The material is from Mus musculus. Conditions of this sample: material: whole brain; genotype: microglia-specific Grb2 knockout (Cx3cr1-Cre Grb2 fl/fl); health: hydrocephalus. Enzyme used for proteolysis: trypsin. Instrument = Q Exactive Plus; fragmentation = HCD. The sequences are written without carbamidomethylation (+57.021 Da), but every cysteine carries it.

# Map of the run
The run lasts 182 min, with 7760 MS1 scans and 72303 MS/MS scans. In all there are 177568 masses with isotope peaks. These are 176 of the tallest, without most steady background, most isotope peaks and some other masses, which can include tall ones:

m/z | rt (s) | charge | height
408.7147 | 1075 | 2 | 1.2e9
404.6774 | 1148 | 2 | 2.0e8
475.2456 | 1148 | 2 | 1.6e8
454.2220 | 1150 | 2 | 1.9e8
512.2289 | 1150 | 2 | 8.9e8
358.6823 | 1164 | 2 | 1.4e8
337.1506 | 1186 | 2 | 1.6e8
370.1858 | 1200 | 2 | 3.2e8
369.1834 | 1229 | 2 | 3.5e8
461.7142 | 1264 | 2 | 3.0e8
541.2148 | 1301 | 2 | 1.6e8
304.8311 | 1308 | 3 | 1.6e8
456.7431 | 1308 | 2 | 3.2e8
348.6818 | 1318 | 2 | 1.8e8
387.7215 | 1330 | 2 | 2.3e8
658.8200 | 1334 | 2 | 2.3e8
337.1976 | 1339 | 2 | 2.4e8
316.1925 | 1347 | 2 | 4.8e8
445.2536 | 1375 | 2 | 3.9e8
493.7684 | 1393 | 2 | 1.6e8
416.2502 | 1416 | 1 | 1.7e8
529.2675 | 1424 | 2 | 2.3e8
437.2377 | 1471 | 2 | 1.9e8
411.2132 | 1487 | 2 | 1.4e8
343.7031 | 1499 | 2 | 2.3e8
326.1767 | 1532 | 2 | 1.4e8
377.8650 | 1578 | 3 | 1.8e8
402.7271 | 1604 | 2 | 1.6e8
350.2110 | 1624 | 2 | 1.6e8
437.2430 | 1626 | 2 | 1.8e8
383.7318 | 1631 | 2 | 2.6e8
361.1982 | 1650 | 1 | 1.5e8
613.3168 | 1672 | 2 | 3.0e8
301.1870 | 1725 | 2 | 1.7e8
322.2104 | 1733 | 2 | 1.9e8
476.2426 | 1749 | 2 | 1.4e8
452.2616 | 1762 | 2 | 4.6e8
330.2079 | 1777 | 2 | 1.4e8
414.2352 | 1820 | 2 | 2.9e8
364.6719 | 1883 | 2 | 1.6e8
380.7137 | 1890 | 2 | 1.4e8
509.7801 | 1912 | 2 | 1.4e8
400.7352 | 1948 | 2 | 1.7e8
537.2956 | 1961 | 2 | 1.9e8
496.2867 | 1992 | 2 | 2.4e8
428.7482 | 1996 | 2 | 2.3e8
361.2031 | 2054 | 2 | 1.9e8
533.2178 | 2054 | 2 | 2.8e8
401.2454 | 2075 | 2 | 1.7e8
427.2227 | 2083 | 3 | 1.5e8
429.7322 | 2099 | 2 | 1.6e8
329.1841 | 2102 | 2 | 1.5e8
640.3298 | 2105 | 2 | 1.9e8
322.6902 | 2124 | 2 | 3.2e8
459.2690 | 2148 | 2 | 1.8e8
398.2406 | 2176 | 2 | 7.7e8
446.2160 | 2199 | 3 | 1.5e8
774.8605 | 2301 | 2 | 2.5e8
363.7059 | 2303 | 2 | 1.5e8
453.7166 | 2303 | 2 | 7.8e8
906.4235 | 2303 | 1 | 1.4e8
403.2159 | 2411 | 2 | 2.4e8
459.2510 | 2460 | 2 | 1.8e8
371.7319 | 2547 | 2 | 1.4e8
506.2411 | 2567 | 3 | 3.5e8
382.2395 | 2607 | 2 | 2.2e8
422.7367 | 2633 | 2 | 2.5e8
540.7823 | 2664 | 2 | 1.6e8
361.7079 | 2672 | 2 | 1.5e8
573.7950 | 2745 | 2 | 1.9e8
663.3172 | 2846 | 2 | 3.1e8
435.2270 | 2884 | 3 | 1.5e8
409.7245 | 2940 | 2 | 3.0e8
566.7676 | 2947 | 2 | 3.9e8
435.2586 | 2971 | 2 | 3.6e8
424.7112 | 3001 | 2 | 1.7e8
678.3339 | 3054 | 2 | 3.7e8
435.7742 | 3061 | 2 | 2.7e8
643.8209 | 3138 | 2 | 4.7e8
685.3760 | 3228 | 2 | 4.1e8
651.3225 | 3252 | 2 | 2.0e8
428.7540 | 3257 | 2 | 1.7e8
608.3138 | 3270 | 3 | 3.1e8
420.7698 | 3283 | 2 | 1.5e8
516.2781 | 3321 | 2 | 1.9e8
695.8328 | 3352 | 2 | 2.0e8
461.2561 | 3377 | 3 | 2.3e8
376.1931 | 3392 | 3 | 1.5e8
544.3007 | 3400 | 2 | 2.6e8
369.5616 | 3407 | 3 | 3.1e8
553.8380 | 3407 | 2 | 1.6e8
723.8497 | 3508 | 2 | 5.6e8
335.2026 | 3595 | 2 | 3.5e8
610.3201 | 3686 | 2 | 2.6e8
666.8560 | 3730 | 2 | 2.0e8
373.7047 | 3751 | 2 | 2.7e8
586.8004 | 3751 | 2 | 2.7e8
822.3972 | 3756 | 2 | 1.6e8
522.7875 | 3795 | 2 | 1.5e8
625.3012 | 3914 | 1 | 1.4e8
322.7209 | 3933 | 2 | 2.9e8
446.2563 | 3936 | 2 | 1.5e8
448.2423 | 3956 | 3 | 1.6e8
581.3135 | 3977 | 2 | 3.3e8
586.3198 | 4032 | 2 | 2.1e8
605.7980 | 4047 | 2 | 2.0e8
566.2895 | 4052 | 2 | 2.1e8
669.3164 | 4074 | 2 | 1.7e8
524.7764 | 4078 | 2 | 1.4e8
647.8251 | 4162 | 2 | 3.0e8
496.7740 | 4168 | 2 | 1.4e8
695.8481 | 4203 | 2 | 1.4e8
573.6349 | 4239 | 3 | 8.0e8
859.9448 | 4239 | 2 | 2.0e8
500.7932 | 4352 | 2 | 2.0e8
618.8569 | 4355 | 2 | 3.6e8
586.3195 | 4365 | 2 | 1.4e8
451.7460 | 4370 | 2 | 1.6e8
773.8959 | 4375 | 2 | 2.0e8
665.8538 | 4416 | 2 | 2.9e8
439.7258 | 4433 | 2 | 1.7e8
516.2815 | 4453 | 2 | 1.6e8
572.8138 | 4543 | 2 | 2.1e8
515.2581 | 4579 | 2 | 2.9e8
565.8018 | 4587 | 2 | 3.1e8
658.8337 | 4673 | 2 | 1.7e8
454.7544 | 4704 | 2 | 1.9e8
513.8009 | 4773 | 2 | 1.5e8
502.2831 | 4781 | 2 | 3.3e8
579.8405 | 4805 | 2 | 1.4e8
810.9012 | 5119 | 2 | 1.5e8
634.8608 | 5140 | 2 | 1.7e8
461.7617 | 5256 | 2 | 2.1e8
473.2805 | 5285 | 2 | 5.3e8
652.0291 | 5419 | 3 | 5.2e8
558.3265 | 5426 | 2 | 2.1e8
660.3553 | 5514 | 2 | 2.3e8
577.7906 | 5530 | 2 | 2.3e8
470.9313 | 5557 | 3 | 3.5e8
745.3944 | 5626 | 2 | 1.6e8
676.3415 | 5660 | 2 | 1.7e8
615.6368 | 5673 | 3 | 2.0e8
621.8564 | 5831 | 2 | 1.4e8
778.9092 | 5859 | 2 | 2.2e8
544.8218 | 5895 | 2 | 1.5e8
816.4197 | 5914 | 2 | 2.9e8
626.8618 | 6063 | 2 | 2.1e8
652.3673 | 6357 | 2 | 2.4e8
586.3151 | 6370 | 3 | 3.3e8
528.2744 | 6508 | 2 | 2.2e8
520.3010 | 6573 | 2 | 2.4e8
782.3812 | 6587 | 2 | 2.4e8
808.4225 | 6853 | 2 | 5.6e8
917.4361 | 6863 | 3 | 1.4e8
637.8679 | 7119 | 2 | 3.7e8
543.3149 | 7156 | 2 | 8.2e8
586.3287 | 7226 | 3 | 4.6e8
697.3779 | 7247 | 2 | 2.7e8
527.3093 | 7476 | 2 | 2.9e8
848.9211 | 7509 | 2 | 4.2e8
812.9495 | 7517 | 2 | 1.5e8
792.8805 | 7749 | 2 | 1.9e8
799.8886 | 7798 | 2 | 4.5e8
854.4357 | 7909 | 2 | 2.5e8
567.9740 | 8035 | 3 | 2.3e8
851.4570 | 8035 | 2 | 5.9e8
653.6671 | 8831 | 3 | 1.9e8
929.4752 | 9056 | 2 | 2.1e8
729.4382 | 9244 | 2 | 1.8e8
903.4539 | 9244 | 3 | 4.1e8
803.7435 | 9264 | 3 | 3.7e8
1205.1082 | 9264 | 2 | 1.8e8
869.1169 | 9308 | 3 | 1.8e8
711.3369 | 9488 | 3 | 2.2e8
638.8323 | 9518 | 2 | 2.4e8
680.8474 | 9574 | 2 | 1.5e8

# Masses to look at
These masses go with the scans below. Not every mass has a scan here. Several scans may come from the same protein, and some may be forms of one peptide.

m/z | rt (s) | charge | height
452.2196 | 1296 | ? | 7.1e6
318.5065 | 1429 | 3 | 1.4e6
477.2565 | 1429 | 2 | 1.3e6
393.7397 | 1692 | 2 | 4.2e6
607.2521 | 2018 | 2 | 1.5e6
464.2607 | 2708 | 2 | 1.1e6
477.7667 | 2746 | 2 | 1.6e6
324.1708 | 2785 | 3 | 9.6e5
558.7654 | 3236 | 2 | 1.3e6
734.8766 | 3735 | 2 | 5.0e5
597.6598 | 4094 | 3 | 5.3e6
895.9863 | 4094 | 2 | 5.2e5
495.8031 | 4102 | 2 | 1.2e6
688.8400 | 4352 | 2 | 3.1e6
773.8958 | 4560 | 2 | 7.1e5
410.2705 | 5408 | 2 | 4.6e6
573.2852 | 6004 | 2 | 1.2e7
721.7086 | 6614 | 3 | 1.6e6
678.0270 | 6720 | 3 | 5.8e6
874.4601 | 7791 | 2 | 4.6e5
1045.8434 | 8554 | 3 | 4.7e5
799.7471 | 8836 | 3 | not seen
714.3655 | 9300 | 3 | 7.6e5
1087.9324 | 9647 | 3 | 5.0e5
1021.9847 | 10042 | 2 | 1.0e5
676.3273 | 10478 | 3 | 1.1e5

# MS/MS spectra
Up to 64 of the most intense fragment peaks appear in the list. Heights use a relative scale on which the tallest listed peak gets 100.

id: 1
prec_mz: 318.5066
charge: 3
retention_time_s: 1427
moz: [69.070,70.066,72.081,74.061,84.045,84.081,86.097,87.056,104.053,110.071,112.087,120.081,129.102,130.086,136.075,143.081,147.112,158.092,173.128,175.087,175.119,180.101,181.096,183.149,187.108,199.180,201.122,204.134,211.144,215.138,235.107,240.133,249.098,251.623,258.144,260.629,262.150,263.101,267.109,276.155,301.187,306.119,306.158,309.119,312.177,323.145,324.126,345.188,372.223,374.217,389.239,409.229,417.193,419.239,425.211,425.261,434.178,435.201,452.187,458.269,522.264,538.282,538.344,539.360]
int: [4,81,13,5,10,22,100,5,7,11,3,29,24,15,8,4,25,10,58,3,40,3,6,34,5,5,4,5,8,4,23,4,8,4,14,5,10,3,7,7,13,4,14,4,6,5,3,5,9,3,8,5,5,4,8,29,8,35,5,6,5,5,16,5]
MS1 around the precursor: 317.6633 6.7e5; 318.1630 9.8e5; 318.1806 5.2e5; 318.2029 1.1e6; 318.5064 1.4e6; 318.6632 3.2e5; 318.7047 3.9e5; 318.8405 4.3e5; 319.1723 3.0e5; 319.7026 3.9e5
Proposed peptide: EHGQLLEK
ID confidence: near certain, 99%
Source protein: Exportin-1 (Xpo1, Q6P5F9)
Peaks accounted for: 147.112 is y1 +K, 74.061 is y1(2+), 276.155 is y2 +E, 389.239 is y3 +L, 267.109 is b2 +EH, 324.126 is b3 +G, 452.187 is b4 +Q, 129.102 is y1-H2O, 130.086 is y1-NH3, 258.144 is y2-H2O, 249.098 is b2-H2O, 306.119 is b3-H2O, 434.178 is b4-H2O, 323.145 is internal HGQ, 84.045 is imm E-H2O, 84.081 is imm K-NH3, 86.097 is imm L/I, 110.071 is imm H

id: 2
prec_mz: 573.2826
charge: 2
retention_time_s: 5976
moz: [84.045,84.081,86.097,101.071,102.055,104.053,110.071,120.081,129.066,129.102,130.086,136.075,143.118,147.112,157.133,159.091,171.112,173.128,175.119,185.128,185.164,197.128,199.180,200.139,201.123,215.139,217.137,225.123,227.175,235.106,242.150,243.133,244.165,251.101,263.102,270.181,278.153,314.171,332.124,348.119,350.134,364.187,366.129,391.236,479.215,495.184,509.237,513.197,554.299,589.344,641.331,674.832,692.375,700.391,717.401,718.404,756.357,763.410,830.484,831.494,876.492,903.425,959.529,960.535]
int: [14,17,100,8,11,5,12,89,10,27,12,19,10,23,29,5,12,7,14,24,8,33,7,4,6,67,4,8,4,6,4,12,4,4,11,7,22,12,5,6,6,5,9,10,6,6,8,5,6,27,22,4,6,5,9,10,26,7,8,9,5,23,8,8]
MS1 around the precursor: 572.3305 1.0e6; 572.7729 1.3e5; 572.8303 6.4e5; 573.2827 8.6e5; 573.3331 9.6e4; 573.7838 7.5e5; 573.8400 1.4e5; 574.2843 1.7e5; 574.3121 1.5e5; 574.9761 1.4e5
Proposed peptide: EIFDSYIMK
ID confidence: near certain, 99%
Source protein: Beta-adrenergic receptor kinase 1 (Grk2, Q99MK8)
Peaks accounted for: 147.112 is y1 +K, 278.153 is y2 +M, 391.236 is y3 +I, 554.299 is y4 +Y, 641.331 is y5 +S, 756.357 is y6 +D, 903.425 is y7 +F, 243.133 is b2 +EI, 129.102 is y1-H2O, 130.086 is y1-NH3, 225.123 is b2-H2O, 102.055 is a1, 215.139 is a2, 235.106 is internal FD-CO, 251.101 is internal SY, 263.102 is internal FD, 332.124 is internal FDS-H2O, 348.119 is internal DSY-H2O, 350.134 is internal FDS, 364.187 is internal SYI, 366.129 is internal DSY, 479.215 is internal DSYI, 513.197 is internal FDSY, 84.045 is imm E-H2O, 84.081 is imm K-NH3, 86.097 is imm L/I, 104.053 is imm M, 120.081 is imm F, 136.075 is imm Y
Probable co-eluting peptide: ALEIQPGFIR, charge 2, m/z 572.33; its peaks: 175.119 is y1, 185.128 is b2, 314.171 is b3, 589.344 is y5, 717.401 is y6, 830.484 is y7, 959.529 is y8

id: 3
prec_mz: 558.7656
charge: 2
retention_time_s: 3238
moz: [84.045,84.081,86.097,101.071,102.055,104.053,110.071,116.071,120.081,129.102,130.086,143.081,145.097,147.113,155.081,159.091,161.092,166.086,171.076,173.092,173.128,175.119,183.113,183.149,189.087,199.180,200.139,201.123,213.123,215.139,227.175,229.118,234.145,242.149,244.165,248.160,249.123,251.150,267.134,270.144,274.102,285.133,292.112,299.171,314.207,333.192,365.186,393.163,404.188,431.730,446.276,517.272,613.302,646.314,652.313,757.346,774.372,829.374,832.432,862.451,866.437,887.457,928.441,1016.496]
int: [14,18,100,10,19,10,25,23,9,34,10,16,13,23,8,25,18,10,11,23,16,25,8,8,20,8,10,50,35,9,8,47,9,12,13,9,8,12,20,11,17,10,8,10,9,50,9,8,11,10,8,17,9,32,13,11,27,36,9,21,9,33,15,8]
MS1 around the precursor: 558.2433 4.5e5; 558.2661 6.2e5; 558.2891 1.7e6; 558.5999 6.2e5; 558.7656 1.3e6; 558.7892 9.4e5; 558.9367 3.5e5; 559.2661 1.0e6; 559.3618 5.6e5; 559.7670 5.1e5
Proposed peptide: STVSETFMSK
ID confidence: near certain, 99%
Source protein: SLIT-ROBO Rho GTPase-activating protein 2 (Srgap2, Q91Z67)
Peaks accounted for: 147.113 is y1 +K, 234.145 is y2 +S, 365.186 is y3 +M, 613.302 is y5 +TF, 829.374 is y7 +SE, 928.441 is y8 +V, 189.087 is b2 +ST, 129.102 is y1-H2O, 130.086 is y1-NH3, 171.076 is b2-H2O, 270.144 is b3-H2O, 161.092 is a2, 84.045 is imm E-H2O, 84.081 is imm K-NH3, 102.055 is imm E, 104.053 is imm M, 120.081 is imm F

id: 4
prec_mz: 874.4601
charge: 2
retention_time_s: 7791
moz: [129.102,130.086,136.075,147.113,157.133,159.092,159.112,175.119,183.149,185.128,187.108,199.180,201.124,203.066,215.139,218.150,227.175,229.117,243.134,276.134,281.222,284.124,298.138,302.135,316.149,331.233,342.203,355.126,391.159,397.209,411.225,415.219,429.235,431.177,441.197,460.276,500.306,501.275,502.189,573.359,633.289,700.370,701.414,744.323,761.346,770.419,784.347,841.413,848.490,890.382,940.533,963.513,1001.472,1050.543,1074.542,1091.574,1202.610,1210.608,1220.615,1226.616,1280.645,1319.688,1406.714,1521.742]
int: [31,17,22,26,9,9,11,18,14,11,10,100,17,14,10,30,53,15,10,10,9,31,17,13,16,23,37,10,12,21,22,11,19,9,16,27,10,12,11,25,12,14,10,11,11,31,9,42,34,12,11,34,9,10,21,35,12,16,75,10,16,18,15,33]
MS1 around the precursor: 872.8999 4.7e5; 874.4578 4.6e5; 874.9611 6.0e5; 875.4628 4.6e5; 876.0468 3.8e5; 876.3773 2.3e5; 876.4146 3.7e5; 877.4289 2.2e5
Proposed peptide: LLDSVEQDFQLEIAK
ID confidence: near certain, 99%
Source protein: Twinfilin-2 (Twf2, Q9Z0P5)
Peaks accounted for: 147.113 is y1 +K, 218.150 is y2 +A, 331.233 is y3 +I, 460.276 is y4 +E, 573.359 is y5 +L, 701.414 is y6 +Q, 848.490 is y7 +F, 963.513 is y8 +D, 1091.574 is y9 +Q, 1220.615 is y10 +E, 1319.688 is y11 +V, 1406.714 is y12 +S, 1521.742 is y13 +D, 227.175 is b2 +LL, 342.203 is b3 +D, 429.235 is b4 +S, 129.102 is y1-H2O, 130.086 is y1-NH3, 201.124 is y2-NH3, 1074.542 is y9-NH3, 1202.610 is y10-H2O, 411.225 is b4-H2O, 199.180 is a2, 157.133 is internal IA-CO, 159.112 is internal SV-CO, 185.128 is internal IA, 187.108 is internal SV, 203.066 is internal DS, 215.139 is internal LE-CO, 229.117 is internal LD, 243.134 is internal LE, 276.134 is internal FQ, 284.124 is internal DSV-H2O, 298.138 is internal LDS-H2O, 302.135 is internal DSV, 316.149 is internal LDS, 391.159 is internal QDF, 415.219 is internal LDSV, 431.177 is internal DSVE

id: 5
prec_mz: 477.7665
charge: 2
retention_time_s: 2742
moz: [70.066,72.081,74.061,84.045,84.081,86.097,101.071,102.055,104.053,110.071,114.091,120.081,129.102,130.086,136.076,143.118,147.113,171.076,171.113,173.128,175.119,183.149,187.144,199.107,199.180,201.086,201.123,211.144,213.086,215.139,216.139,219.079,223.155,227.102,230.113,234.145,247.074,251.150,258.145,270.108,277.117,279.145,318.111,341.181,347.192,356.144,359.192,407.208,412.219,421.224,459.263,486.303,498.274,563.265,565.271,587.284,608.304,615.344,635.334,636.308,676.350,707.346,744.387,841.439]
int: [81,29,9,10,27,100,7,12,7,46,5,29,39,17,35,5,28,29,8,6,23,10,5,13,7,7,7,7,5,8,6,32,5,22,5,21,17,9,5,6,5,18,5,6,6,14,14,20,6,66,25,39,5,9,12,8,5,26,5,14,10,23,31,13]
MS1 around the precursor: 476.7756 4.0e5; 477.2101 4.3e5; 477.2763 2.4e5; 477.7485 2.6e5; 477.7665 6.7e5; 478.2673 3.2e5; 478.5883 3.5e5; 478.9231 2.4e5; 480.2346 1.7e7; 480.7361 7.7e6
Proposed peptide: LPEEPITR
ID confidence: near certain, 99%
Source protein: Large ribosomal subunit protein bL9m (Mrpl9, Q99N94)
Peaks accounted for: 175.119 is y1 +R, 486.303 is y4 +PIT, 615.344 is y5 +E, 744.387 is y6 +E, 841.439 is y7 +P, 421.224 is y7(2+), 211.144 is b2 +LP, 412.219 is y7-H2O(2+), 183.149 is a2, 356.144 is internal PEE, 70.066 is imm P, 74.061 is imm T, 84.045 is imm E-H2O, 86.097 is imm L/I, 102.055 is imm E

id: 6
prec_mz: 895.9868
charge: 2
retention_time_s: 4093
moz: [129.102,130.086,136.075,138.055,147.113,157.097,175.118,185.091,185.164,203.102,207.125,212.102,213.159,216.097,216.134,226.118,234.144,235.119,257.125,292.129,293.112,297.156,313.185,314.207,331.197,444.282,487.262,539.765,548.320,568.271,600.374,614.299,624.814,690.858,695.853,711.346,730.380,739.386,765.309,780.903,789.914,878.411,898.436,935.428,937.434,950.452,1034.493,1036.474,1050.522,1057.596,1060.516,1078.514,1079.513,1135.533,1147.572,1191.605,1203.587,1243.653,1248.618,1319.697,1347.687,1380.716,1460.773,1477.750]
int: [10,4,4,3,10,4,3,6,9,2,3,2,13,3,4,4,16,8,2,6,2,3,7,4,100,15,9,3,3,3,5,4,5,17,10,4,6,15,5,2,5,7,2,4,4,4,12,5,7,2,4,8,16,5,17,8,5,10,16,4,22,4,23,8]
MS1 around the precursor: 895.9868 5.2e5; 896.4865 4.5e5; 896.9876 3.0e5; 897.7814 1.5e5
Proposed peptide: LVTPHGESEQIGVIPSK
ID confidence: near certain, 99%
Source protein: Disks large homolog 3 (Dlg3, P70175)
Peaks accounted for: 147.113 is y1 +K, 234.144 is y2 +S, 331.197 is y3 +P, 444.282 is y4 +I, 600.374 is y6 +GV, 1057.596 is y10, 1243.653 is y12 +GE, 1380.716 is y13 +H, 690.858 is y13(2+), 1477.750 is y14 +P, 739.386 is y14(2+), 789.914 is y15(2+) +T, 213.159 is b2 +LV, 314.207 is b3 +T, 548.320 is b5 +PH, 950.452 is b9, 1078.514 is b10 +Q, 539.765 is b10(2+), 1191.605 is b11 +I, 1248.618 is b12 +G, 624.814 is b12(2+), 1347.687 is b13 +V, 1460.773 is b14 +I, 129.102 is y1-H2O, 130.086 is y1-NH3, 216.134 is y2-H2O, 313.185 is y3-H2O, 730.380 is y14-H2O(2+), 780.903 is y15-H2O(2+), 1060.516 is b10-H2O, 185.164 is a2, 1050.522 is a10, 1319.697 is a13, 157.097 is internal GV, 185.091 is internal PS, 207.125 is internal PH-CO, 235.119 is internal PH

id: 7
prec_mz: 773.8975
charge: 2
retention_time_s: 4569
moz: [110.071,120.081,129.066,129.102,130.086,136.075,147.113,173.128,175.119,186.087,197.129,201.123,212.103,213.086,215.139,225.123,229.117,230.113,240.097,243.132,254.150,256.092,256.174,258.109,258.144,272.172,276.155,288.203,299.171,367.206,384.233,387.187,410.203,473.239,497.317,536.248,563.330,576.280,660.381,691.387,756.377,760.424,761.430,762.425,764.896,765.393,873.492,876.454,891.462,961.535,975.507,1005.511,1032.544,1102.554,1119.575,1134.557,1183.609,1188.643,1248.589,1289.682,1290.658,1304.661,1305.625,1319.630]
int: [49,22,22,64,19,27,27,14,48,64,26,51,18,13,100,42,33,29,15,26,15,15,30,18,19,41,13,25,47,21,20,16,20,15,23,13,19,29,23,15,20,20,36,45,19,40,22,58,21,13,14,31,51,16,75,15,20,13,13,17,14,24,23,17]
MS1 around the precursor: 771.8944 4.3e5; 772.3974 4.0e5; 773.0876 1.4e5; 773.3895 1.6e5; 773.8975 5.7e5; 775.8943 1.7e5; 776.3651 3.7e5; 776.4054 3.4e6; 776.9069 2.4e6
Proposed peptide: QETDSLLNKIEEK
ID confidence: very likely, 90%
Source protein: Spermine synthase (Sms, P97355)
Peaks accounted for: 147.113 is y1 +K, 276.155 is y2 +E, 760.424 is y6, 873.492 is y7 +L, 1188.643 is y10 +DSL, 1289.682 is y11 +T, 258.109 is b2 +QE, 129.102 is y1-H2O, 130.086 is y1-NH3, 258.144 is y2-H2O, 387.187 is y3-H2O, 240.097 is b2-H2O, 230.113 is a2, 764.896 is parent-H2O(2+), 765.393 is parent-NH3(2+)

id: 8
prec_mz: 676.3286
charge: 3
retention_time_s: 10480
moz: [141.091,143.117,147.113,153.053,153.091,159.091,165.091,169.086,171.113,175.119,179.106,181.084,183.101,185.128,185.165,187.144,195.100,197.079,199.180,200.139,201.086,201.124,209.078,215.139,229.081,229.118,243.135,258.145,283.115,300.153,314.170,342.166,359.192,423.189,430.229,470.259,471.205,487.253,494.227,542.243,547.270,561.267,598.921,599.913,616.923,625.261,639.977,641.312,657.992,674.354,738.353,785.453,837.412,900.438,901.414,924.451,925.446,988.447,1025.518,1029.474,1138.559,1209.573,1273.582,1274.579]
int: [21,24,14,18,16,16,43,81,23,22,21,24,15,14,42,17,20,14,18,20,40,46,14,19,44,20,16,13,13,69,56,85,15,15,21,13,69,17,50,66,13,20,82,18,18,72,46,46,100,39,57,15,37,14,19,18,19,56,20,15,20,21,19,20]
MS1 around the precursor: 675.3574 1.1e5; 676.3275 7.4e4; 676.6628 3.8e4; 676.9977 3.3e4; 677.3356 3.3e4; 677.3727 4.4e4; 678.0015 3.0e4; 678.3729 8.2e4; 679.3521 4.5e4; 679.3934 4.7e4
Proposed peptide: [Acetyl]-ADLEAVLADVSYLMAM[Oxidation]EK
ID confidence: near certain, 99%
Source protein: Beta-adrenergic receptor kinase 1 (Grk2, Q99MK8) (or a close relative)
Peaks accounted for: 147.113 is y1 +K, 423.189 is y3 +M[Oxidation]E, 494.227 is y4 +A, 625.261 is y5 +M, 738.353 is y6 +L, 901.414 is y7 +Y, 988.447 is y8 +S, 1273.582 is y11 +ADV, 229.081 is b2 +[Acetyl]-AD, 342.166 is b3 +L, 471.205 is b4 +E, 542.243 is b5 +A, 641.312 is b6 +V, 258.145 is y2-H2O, 359.192 is y3-CH4SO, 430.229 is y4-CH4SO, 561.267 is y5-CH4SO, 674.354 is y6-CH4SO, 837.412 is y7-CH4SO, 924.451 is y8-CH4SO, 1209.573 is y11-CH4SO, 201.086 is a2, 314.170 is a3, 300.153 is internal EAV, 1274.579 is y11+i

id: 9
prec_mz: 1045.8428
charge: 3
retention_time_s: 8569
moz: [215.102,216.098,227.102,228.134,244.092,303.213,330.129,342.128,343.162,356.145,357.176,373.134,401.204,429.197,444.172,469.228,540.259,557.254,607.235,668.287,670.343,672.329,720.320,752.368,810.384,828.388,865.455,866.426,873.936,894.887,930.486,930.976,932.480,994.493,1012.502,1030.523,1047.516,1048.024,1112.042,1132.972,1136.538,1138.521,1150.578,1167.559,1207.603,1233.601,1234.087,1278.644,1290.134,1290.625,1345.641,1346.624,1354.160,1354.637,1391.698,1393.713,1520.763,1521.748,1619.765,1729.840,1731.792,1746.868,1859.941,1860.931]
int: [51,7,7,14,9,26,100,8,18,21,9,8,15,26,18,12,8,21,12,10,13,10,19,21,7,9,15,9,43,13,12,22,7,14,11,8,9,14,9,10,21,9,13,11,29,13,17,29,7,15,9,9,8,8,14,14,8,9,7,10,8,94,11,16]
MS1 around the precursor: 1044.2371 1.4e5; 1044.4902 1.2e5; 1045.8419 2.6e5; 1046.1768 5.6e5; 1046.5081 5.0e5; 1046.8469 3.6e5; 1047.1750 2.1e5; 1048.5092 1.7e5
Proposed peptide: DVDVQIDQEAYLPEEIAGGVEIYNGDRK
ID confidence: near certain, 99%
Source protein: V-type proton ATPase subunit E 1 (Atp6v1e1, P50518)
Peaks accounted for: 303.213 is y2 +RK, 752.368 is y6, 865.455 is y7 +I, 994.493 is y8 +E, 1150.578 is y10 +GV, 1207.603 is y11 +G, 1278.644 is y12 +A, 1520.763 is y14 +EI, 1746.868 is y16 +PE, 873.936 is y16(2+), 1859.941 is y17 +L, 930.486 is y17(2+), 1047.516 is y19(2+) +AY, 1112.042 is y20(2+) +E, 1233.601 is y22(2+) +DQ, 1290.134 is y23(2+) +I, 1354.160 is y24(2+) +Q, 215.102 is b2 +DV, 330.129 is b3 +D, 429.197 is b4 +V, 557.254 is b5 +Q, 670.343 is b6 +I, 1729.840 is y16-NH3, 1167.559 is y21-NH3(2+), 1345.641 is y24-NH3(2+), 401.204 is a4, 216.098 is internal DQ-CO, 227.102 is internal PE, 228.134 is internal VQ, 244.092 is internal DQ, 343.162 is internal DVQ, 356.145 is internal PEE, 357.176 is internal QID, 373.134 is internal DQE, 444.172 is internal DQEA, 469.228 is internal LPEE, 1048.024 is y19(2+)+i, 1290.625 is y23(2+)+i, 1860.931 is y17+i

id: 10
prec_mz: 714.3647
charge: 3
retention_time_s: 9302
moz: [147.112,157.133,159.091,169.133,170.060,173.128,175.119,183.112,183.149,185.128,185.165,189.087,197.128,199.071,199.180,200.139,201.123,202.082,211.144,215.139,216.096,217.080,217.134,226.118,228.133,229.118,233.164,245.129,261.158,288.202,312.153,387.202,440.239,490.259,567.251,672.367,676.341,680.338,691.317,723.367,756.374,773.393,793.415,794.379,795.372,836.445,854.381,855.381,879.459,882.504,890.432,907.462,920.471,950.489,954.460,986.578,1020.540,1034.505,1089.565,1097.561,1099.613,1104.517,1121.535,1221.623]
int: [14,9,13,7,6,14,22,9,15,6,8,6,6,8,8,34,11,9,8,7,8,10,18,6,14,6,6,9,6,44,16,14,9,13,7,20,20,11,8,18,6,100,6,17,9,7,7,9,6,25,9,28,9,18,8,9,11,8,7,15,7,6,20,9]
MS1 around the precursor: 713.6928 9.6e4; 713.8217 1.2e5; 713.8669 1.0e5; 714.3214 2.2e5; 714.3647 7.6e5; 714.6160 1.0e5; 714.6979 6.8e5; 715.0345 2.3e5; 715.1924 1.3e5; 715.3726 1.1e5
Proposed peptide: NLDLSHNLISNFPWSDLR
ID confidence: near certain, 99%
Source protein: Immunoglobulin superfamily containing leucine-rich repeat protein 2 (Islr2, Q5RKR3)
Peaks accounted for: 175.119 is y1 +R, 288.202 is y2 +L, 490.259 is y4 +SD, 676.341 is y5 +W, 773.393 is y6 +P, 387.202 is y6(2+), 920.471 is y7 +F, 1034.505 is y8 +N, 1121.535 is y9 +S, 228.133 is b2 +NL, 680.338 is b6, 794.379 is b7 +N, 907.462 is b8 +L, 1020.540 is b9 +I, 1221.623 is b11 +SN, 756.374 is y6-NH3, 1104.517 is y9-NH3, 890.432 is b8-NH3, 1089.565 is b10-H2O, 200.139 is a2, 173.128 is internal LS-CO, 183.112 is internal LS-H2O, 201.123 is internal LS, 202.082 is internal SN, 217.134 is internal FP-CO, 229.118 is internal LD, 245.129 is internal FP, 159.091 is imm W

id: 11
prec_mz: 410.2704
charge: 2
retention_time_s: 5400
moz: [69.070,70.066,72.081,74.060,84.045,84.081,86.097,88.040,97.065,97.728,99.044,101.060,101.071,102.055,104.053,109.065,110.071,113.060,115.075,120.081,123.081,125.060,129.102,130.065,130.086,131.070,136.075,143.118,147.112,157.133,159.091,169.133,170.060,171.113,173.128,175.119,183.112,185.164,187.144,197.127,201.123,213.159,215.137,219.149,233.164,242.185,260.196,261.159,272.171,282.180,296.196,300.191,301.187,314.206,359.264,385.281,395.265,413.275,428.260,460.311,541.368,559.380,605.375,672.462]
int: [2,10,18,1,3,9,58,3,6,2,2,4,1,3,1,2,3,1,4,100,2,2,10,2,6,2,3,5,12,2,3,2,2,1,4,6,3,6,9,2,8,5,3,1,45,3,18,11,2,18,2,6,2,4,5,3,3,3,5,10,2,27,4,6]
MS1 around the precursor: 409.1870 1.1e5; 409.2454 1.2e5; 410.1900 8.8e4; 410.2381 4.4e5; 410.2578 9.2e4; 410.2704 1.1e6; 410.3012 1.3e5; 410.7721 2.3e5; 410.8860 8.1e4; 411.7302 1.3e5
Proposed peptide: FLVTVIK
ID confidence: near certain, 99%
Source protein: Exportin-1 (Xpo1, Q6P5F9)
Peaks accounted for: 147.112 is y1 +K, 260.196 is y2 +I, 359.264 is y3 +V, 460.311 is y4 +T, 559.380 is y5 +V, 672.462 is y6 +L, 261.159 is b2 +FL, 129.102 is y1-H2O, 130.086 is y1-NH3, 242.185 is y2-H2O, 541.368 is y5-H2O, 233.164 is a2, 173.128 is internal VT-CO, 183.112 is internal VT-H2O, 185.164 is internal LV-CO, 201.123 is internal VT, 213.159 is internal LV, 282.180 is internal VTV-H2O, 296.196 is internal LVT-H2O, 300.191 is internal VTV, 314.206 is internal LVT, 413.275 is internal LVTV, 72.081 is imm V, 74.060 is imm T, 84.081 is imm K-NH3, 86.097 is imm L/I, 120.081 is imm F

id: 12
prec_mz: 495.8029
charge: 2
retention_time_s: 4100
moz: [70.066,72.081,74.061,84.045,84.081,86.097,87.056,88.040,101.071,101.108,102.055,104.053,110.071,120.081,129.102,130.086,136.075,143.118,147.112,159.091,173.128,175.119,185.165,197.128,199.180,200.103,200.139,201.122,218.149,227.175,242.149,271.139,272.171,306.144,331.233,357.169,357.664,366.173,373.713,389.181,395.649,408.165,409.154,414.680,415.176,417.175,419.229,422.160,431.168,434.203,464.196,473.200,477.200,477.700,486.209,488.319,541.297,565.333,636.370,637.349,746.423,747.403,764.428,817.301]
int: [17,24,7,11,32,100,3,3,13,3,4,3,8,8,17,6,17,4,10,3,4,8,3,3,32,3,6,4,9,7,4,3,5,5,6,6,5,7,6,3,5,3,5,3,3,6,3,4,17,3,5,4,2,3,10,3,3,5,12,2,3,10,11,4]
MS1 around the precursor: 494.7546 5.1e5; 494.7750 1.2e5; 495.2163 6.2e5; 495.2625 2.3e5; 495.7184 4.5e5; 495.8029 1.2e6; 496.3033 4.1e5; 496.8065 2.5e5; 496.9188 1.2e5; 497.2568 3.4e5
Proposed peptide: LLQAAYLAK
ID confidence: near certain, 99%
Source protein: Plexin-A2 (Plxna2, P70207)
Peaks accounted for: 147.112 is y1 +K, 218.149 is y2 +A, 331.233 is y3 +L, 565.333 is y5 +AY, 636.370 is y6 +A, 764.428 is y7 +Q, 227.175 is b2 +LL, 129.102 is y1-H2O, 130.086 is y1-NH3, 200.139 is y2-H2O, 201.122 is y2-NH3, 747.403 is y7-NH3, 199.180 is a2, 200.103 is internal QA, 242.149 is internal LQ, 271.139 is internal QAA, 306.144 is internal AAY, 419.229 is internal AAYL, 434.203 is internal QAAY, 84.045 is imm Q-NH3, 84.081 is imm K-NH3, 86.097 is imm L/I, 101.071 is imm Q, 101.108 is imm K, 136.075 is imm Y

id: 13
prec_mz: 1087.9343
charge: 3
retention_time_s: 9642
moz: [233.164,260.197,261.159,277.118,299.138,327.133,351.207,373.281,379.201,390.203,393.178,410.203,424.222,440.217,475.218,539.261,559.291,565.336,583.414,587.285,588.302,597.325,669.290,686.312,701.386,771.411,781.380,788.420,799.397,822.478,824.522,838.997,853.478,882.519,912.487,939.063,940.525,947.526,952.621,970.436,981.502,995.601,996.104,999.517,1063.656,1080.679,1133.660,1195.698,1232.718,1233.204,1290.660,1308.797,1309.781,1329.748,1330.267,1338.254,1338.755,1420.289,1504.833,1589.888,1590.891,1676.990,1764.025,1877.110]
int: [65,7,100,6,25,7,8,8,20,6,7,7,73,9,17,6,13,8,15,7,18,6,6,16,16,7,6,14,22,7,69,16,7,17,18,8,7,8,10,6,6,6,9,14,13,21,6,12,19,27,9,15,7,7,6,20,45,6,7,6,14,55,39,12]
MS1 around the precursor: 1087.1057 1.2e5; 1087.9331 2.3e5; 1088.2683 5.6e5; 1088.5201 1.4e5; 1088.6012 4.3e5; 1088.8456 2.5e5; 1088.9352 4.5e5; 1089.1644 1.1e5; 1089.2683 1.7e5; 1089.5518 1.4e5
Proposed peptide: FIYYPNPTFELLSPTGILDQKPGSPIILK
ID confidence: near certain, 99%
Source protein: Plexin-A2 (Plxna2, P70207)
Peaks accounted for: 260.197 is y2 +LK, 373.281 is y3 +I, 583.414 is y5 +PI, 824.522 is y8 +PGS, 952.621 is y9 +K, 1080.679 is y10 +Q, 1195.698 is y11 +D, 1308.797 is y12 +L, 1676.990 is y16, 838.997 is y16(2+), 1764.025 is y17 +S, 882.519 is y17(2+), 1877.110 is y18 +L, 939.063 is y18(2+), 995.601 is y19(2+) +L, 1133.660 is y21(2+) +FE, 1232.718 is y23(2+) +PT, 1338.254 is y25(2+) +PN, 261.159 is b2 +FI, 424.222 is b3 +Y, 587.285 is b4 +Y, 1063.656 is y10-NH3, 1329.748 is y25-NH3(2+), 233.164 is a2, 559.291 is a4, 277.118 is internal FE, 299.138 is internal YY-CO, 327.133 is internal YY, 390.203 is internal FEL, 410.203 is internal PNPT, 440.217 is internal IYY, 475.218 is internal PTFE, 565.336 is internal PGSPII, 588.302 is internal PTFEL, 597.325 is internal PTGILD, 686.312 is internal PNPTFE, 701.386 is internal PTFELL, 996.104 is y19(2+)+i, 1338.755 is y25(2+)+i

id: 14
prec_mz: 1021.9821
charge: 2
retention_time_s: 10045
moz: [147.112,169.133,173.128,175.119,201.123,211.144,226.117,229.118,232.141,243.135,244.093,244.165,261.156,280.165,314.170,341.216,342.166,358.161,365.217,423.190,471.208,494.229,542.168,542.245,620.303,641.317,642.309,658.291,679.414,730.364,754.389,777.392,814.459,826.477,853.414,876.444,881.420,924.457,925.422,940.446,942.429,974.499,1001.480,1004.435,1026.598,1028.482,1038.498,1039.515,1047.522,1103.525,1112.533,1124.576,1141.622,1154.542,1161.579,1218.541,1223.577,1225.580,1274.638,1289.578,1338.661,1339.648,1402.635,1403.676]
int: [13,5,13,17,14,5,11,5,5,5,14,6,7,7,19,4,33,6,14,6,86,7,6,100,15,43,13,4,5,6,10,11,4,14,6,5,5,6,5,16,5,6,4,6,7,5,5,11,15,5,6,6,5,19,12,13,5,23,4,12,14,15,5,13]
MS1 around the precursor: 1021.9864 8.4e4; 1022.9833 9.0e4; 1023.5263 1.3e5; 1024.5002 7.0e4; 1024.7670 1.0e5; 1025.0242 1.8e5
Against scan 8, the neutral mass is about 15.99 Da heavier. Shared peaks include scan 8's b3, b4, b5, b6, y1, y3 and y4. Shifted by that mass: that scan's y8 to 1004.435, y11 to 1289.578.
Proposed peptide: [Acetyl]-ADLEAVLADVSYLM[Oxidation]AM[Oxidation]EK
ID confidence: near certain, 99%
Source protein: Beta-adrenergic receptor kinase 1 (Grk2, Q99MK8) (or a close relative)
Peaks accounted for: 147.112 is y1 +K, 423.190 is y3 +M[Oxidation]E, 494.229 is y4 +A, 1004.435 is y8, 1103.525 is y9 +V, 1218.541 is y10 +D, 1289.578 is y11 +A, 1402.635 is y12 +L, 342.166 is b3 +[Acetyl]-ADL, 471.208 is b4 +E, 542.245 is b5 +A, 641.317 is b6 +V, 754.389 is b7 +L, 940.446 is b9 +AD, 1039.515 is b10 +V, 853.414 is y7-CH4SO, 1154.542 is y10-CH4SO, 1225.580 is y11-CH4SO, 1338.661 is y12-CH4SO, 314.170 is a3, 201.123 is internal DL-CO, 229.118 is internal DL, 243.135 is internal LE, 358.161 is internal DLE

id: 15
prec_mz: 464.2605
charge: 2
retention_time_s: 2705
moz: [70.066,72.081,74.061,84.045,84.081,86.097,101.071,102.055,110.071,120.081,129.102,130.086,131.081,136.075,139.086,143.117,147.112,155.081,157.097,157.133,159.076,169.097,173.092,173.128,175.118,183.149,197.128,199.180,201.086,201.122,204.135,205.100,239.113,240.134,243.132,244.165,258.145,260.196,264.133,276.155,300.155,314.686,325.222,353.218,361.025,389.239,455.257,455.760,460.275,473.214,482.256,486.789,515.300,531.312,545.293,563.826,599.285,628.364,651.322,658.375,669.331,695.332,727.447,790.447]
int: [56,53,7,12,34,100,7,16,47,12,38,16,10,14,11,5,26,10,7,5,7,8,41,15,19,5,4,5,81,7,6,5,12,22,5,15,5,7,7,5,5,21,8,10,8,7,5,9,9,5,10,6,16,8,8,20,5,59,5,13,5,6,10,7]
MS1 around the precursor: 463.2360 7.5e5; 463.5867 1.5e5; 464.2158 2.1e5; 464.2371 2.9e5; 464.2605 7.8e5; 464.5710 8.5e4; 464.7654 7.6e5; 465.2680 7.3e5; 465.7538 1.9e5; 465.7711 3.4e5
Proposed peptide: AEVPAALEK
ID confidence: near certain, 99%
Source protein: Thiamine-triphosphatase (Thtpa, Q8JZL3)
Peaks accounted for: 147.112 is y1 +K, 276.155 is y2 +E, 389.239 is y3 +L, 460.275 is y4 +A, 531.312 is y5 +A, 628.364 is y6 +P, 314.686 is y6(2+), 201.086 is b2 +AE, 300.155 is b3 +V, 129.102 is y1-H2O, 130.086 is y1-NH3, 258.145 is y2-H2O, 173.092 is a2, 455.257 is parent-H2O(2+), 169.097 is internal PA, 197.128 is internal VP, 240.134 is internal PAA, 243.132 is internal LE, 353.218 is internal PAAL, 482.256 is internal PAALE, 70.066 is imm P, 72.081 is imm V, 84.045 is imm E-H2O, 84.081 is imm K-NH3, 86.097 is imm L/I, 102.055 is imm E

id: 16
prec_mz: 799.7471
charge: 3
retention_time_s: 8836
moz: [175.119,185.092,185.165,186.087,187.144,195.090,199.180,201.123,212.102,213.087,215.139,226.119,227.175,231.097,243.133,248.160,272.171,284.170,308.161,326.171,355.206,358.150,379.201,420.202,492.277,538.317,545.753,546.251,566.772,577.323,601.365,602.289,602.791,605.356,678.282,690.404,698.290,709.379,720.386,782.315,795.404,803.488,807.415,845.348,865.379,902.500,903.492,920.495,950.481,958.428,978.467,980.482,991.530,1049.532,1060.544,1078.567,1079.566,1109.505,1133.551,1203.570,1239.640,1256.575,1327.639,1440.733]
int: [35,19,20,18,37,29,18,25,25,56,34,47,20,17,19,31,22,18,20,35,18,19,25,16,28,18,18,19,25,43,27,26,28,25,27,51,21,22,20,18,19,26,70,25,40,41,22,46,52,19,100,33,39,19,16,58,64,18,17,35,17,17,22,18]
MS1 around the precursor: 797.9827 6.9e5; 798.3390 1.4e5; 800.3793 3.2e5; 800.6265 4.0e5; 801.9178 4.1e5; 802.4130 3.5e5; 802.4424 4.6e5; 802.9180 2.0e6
Proposed peptide: ETLVYLTHLDYVDTEIIMTK
ID confidence: very likely, 90%
Source protein: Exportin-1 (Xpo1, Q6P5F9)
Peaks accounted for: 248.160 is y2 +TK, 379.201 is y3 +M, 492.277 is y4 +I, 950.481 is y8, 1327.639 is y11 +DYV, 1440.733 is y12 +L, 231.097 is b2 +ET, 213.087 is b2-H2O, 326.171 is b3-H2O

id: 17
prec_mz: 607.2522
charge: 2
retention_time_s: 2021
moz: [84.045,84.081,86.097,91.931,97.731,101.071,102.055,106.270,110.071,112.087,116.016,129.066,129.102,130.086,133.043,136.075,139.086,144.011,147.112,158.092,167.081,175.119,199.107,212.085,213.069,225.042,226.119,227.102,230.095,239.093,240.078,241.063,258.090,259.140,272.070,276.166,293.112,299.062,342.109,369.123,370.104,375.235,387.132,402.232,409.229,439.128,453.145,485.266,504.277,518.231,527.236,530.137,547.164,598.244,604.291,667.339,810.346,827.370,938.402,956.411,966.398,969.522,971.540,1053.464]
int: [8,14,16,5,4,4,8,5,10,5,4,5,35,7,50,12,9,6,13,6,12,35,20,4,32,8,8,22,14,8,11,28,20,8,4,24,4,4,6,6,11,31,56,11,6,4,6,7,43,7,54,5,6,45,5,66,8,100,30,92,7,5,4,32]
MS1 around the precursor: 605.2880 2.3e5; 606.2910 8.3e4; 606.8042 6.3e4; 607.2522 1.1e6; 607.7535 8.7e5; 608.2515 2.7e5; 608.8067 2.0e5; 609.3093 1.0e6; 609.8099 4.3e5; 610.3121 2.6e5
Proposed peptide: CPECYEVTR
ID confidence: near certain, 99%
Source protein: Disks large homolog 3 (Dlg3, P70175)
Peaks accounted for: 175.119 is y1 +R, 276.166 is y2 +T, 375.235 is y3 +V, 504.277 is y4 +E, 667.339 is y5 +Y, 827.370 is y6 +C, 956.411 is y7 +E, 1053.464 is y8 +P, 527.236 is y8(2+), 258.090 is b2 +CP, 387.132 is b3 +E, 547.164 is b4 +C, 158.092 is y1-NH3, 259.140 is y2-NH3, 810.346 is y6-NH3, 938.402 is y7-H2O, 518.231 is y8-H2O(2+), 240.078 is b2-H2O, 369.123 is b3-H2O, 133.043 is a1, 230.095 is a2, 598.244 is parent-H2O(2+), 199.107 is internal PE-CO, 227.102 is internal PE, 293.112 is internal YE, 453.145 is internal ECY, 84.045 is imm E-H2O, 102.055 is imm E, 112.087 is imm R-NH3, 136.075 is imm Y

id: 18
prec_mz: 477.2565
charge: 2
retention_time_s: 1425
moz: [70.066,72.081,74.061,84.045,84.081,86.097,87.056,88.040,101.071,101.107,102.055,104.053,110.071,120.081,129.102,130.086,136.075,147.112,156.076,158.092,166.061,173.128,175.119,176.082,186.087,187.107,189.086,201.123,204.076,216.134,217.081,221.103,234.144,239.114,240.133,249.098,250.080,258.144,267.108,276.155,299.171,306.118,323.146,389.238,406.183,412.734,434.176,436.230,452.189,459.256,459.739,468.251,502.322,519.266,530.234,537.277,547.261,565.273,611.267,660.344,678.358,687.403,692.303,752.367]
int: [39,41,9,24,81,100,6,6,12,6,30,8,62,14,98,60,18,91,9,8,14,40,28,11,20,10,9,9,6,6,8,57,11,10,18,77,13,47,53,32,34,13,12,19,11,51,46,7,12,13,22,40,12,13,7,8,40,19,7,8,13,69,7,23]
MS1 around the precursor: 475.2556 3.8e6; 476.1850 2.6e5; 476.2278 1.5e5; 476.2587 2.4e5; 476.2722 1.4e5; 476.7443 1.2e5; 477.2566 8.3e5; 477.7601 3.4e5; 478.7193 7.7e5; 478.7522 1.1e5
The same neutral mass as scan 1, in a different charge state and at about the same time. Recurring here: that scan's b2, b4, y1, y2 and y3.
Proposed peptide: EHGQLLEK
ID confidence: near certain, 99%
Source protein: Exportin-1 (Xpo1, Q6P5F9)
Peaks accounted for: 147.112 is y1 +K, 276.155 is y2 +E, 389.238 is y3 +L, 502.322 is y4 +L, 687.403 is y6 +GQ, 412.734 is y7(2+) +H, 267.108 is b2 +EH, 452.189 is b4 +GQ, 565.273 is b5 +L, 678.358 is b6 +L, 129.102 is y1-H2O, 130.086 is y1-NH3, 258.144 is y2-H2O, 249.098 is b2-H2O, 306.118 is b3-H2O, 434.176 is b4-H2O, 547.261 is b5-H2O, 660.344 is b6-H2O, 102.055 is a1, 239.114 is a2, 537.277 is a5, 468.251 is parent-H2O(2+), 158.092 is internal GQ-CO, 186.087 is internal GQ, 299.171 is internal GQL, 323.146 is internal HGQ, 436.230 is internal HGQL, 84.045 is imm E-H2O, 84.081 is imm K-NH3, 86.097 is imm L/I, 101.071 is imm Q, 101.107 is imm K, 110.071 is imm H

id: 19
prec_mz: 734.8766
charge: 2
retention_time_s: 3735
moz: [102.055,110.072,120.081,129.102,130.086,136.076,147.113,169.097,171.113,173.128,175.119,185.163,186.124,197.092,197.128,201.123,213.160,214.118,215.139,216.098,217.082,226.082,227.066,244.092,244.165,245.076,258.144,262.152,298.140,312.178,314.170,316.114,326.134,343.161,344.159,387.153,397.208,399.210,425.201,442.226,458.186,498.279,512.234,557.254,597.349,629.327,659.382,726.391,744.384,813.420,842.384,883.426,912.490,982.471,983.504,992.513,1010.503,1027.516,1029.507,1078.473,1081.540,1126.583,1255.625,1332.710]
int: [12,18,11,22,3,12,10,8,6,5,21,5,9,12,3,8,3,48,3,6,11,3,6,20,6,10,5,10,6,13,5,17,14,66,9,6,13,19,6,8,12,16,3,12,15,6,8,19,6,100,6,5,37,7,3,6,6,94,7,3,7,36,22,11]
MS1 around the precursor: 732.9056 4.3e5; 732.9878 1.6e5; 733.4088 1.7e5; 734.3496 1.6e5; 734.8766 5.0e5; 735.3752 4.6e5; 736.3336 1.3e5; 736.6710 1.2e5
Proposed peptide: VNEVDVSEVVHSR
ID confidence: near certain, 99%
Source protein: Disks large homolog 3 (Dlg3, P70175)
Peaks accounted for: 175.119 is y1 +R, 262.152 is y2 +S, 399.210 is y3 +H, 498.279 is y4 +V, 597.349 is y5 +V, 726.391 is y6 +E, 813.420 is y7 +S, 912.490 is y8 +V, 1027.516 is y9 +D, 1126.583 is y10 +V, 1255.625 is y11 +E, 214.118 is b2 +VN, 343.161 is b3 +E, 442.226 is b4 +V, 557.254 is b5 +D, 197.092 is b2-NH3, 326.134 is b3-NH3, 425.201 is b4-NH3, 186.124 is a2, 216.098 is internal NE-CO, 217.082 is internal SE, 226.082 is internal NE-H2O, 244.092 is internal NE, 314.170 is internal VDV, 458.186 is internal NEVD, 102.055 is imm E, 110.072 is imm H

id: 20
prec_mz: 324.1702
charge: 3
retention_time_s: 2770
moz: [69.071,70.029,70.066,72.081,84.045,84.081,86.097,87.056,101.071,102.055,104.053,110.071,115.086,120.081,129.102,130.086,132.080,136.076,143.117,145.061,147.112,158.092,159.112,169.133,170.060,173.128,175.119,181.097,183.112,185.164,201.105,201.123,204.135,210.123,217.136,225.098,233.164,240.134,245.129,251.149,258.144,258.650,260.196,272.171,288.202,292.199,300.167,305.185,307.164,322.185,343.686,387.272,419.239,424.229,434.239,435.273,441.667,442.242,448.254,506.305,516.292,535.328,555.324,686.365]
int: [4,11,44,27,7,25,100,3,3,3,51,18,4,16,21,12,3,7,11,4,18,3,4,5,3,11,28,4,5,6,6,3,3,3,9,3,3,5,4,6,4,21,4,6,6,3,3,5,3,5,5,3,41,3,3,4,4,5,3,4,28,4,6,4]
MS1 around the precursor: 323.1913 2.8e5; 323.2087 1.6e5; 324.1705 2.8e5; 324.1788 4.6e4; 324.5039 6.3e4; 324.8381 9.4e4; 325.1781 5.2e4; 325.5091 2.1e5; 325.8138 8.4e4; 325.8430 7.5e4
Proposed peptide: no peptide assigned

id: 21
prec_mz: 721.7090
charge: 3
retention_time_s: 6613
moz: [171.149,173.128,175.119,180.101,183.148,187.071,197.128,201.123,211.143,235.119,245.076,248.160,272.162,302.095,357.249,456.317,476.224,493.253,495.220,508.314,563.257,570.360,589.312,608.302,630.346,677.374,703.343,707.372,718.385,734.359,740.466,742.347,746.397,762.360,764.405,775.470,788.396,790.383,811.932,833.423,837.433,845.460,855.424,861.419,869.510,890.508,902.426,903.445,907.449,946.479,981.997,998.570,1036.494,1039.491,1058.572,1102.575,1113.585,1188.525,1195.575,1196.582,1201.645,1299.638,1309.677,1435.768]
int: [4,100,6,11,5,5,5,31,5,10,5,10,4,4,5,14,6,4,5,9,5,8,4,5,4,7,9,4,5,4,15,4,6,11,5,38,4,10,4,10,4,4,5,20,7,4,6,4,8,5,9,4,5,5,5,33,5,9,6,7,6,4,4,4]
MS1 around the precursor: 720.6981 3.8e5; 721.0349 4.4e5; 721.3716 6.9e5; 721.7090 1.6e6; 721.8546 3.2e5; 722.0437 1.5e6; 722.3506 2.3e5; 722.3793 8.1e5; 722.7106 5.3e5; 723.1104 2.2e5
Proposed peptide: SIAGGIDNPHVPDDPGIFITK
ID confidence: very likely, 90%
Source protein: Disks large homolog 3 (Dlg3, P70175)
Peaks accounted for: 248.160 is y2 +TK, 508.314 is y4 +FI, 775.470 is y7 +PGI, 890.508 is y8 +D, 1102.575 is y10 +PD, 1201.645 is y11 +V, 1435.768 is y13 +PH, 718.385 is y13(2+), 946.479 is y18(2+), 981.997 is y19(2+) +A, 201.123 is b2 +SI, 272.162 is b3 +A, 173.128 is a2, 197.128 is internal VP, 235.119 is internal PH

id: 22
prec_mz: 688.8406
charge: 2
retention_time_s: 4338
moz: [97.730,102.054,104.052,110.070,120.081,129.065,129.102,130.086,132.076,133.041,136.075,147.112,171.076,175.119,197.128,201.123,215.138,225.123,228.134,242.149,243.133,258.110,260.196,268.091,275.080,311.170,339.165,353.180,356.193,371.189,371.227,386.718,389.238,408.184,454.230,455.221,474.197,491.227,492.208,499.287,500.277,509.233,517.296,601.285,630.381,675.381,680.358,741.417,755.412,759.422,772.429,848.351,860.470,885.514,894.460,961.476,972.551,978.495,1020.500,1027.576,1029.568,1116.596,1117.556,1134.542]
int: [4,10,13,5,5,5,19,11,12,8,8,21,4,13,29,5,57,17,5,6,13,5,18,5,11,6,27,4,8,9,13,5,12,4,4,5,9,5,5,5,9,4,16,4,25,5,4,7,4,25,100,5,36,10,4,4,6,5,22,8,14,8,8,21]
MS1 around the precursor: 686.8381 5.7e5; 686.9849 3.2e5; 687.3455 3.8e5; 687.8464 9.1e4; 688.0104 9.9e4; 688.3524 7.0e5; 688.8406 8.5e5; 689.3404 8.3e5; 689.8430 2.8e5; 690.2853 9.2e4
Proposed peptide: ELNCTELQELK
ID confidence: near certain, 99%
Source protein: TBC1 domain family member 24 (Tbc1d24, Q3UUG6)
Peaks accounted for: 147.112 is y1 +K, 260.196 is y2 +L, 389.238 is y3 +E, 517.296 is y4 +Q, 630.381 is y5 +L, 759.422 is y6 +E, 860.470 is y7 +T, 1020.500 is y8 +C, 1134.542 is y9 +N, 243.133 is b2 +EL, 129.102 is y1-H2O, 130.086 is y1-NH3, 371.227 is y3-H2O, 499.287 is y4-H2O, 741.417 is y6-H2O, 225.123 is b2-H2O, 339.165 is b3-H2O, 102.054 is a1, 215.138 is a2, 228.134 is internal LN, 242.149 is internal LQ, 258.110 is internal QE, 275.080 is internal NC, 353.180 is internal ELQ-H2O, 371.189 is internal ELQ, 133.041 is imm C(cam)

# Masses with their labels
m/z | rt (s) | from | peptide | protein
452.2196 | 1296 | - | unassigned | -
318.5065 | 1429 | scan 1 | EHGQLLEK | Xpo1
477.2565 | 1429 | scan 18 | EHGQLLEK | Xpo1
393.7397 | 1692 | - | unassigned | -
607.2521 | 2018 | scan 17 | CPECYEVTR | Dlg3
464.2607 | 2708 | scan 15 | AEVPAALEK | Thtpa
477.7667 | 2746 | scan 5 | LPEEPITR | Mrpl9
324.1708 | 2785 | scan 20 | unassigned | -
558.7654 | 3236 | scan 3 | STVSETFMSK | Srgap2
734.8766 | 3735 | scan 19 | VNEVDVSEVVHSR | Dlg3
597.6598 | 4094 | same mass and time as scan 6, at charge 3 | LVTPHGESEQIGVIPSK | Dlg3
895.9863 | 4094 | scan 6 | LVTPHGESEQIGVIPSK | Dlg3
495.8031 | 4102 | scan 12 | LLQAAYLAK | Plxna2
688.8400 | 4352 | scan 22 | ELNCTELQELK | Tbc1d24
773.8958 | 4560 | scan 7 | QETDSLLNKIEEK | Sms
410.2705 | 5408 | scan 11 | FLVTVIK | Xpo1
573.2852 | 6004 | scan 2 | EIFDSYIMK | Grk2
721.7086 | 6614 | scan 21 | SIAGGIDNPHVPDDPGIFITK | Dlg3
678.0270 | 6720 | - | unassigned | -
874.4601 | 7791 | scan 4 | LLDSVEQDFQLEIAK | Twf2
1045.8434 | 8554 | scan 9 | DVDVQIDQEAYLPEEIAGGVEIYNGDRK | Atp6v1e1
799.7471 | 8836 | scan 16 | ETLVYLTHLDYVDTEIIMTK | Xpo1
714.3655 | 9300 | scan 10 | NLDLSHNLISNFPWSDLR | Islr2
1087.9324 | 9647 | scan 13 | FIYYPNPTFELLSPTGILDQKPGSPIILK | Plxna2
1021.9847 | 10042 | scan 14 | [Acetyl]-ADLEAVLADVSYLM[Oxidation]AM[Oxidation]EK | Grk2 (or a close relative)
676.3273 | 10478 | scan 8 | [Acetyl]-ADLEAVLADVSYLMAM[Oxidation]EK | Grk2 (or a close relative)

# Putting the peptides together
- Scans 1, 11, 16 and 18: 3 peptides of Exportin-1 (Xpo1, Q6P5F9). These scans cover residues 332-339, 459-478 and 516-522 of its 1071 residues.
- Scans 2, 8 and 14: 2 peptides of Beta-adrenergic receptor kinase 1 (Grk2, Q99MK8). These scans cover residues 2-19 and 107-115 of its 689 residues. 1 of the peptides could also come from a close relative.
- Scans 6, 17, 19 and 21: 4 peptides of Disks large homolog 3 (Dlg3, P70175). These scans cover residues 10-18, 162-182, 204-216 and 566-582 of its 849 residues.
- Scans 12 and 13: 2 peptides of Plexin-A2 (Plxna2, P70207). These scans cover residues 309-317 and 1137-1165 of its 1894 residues.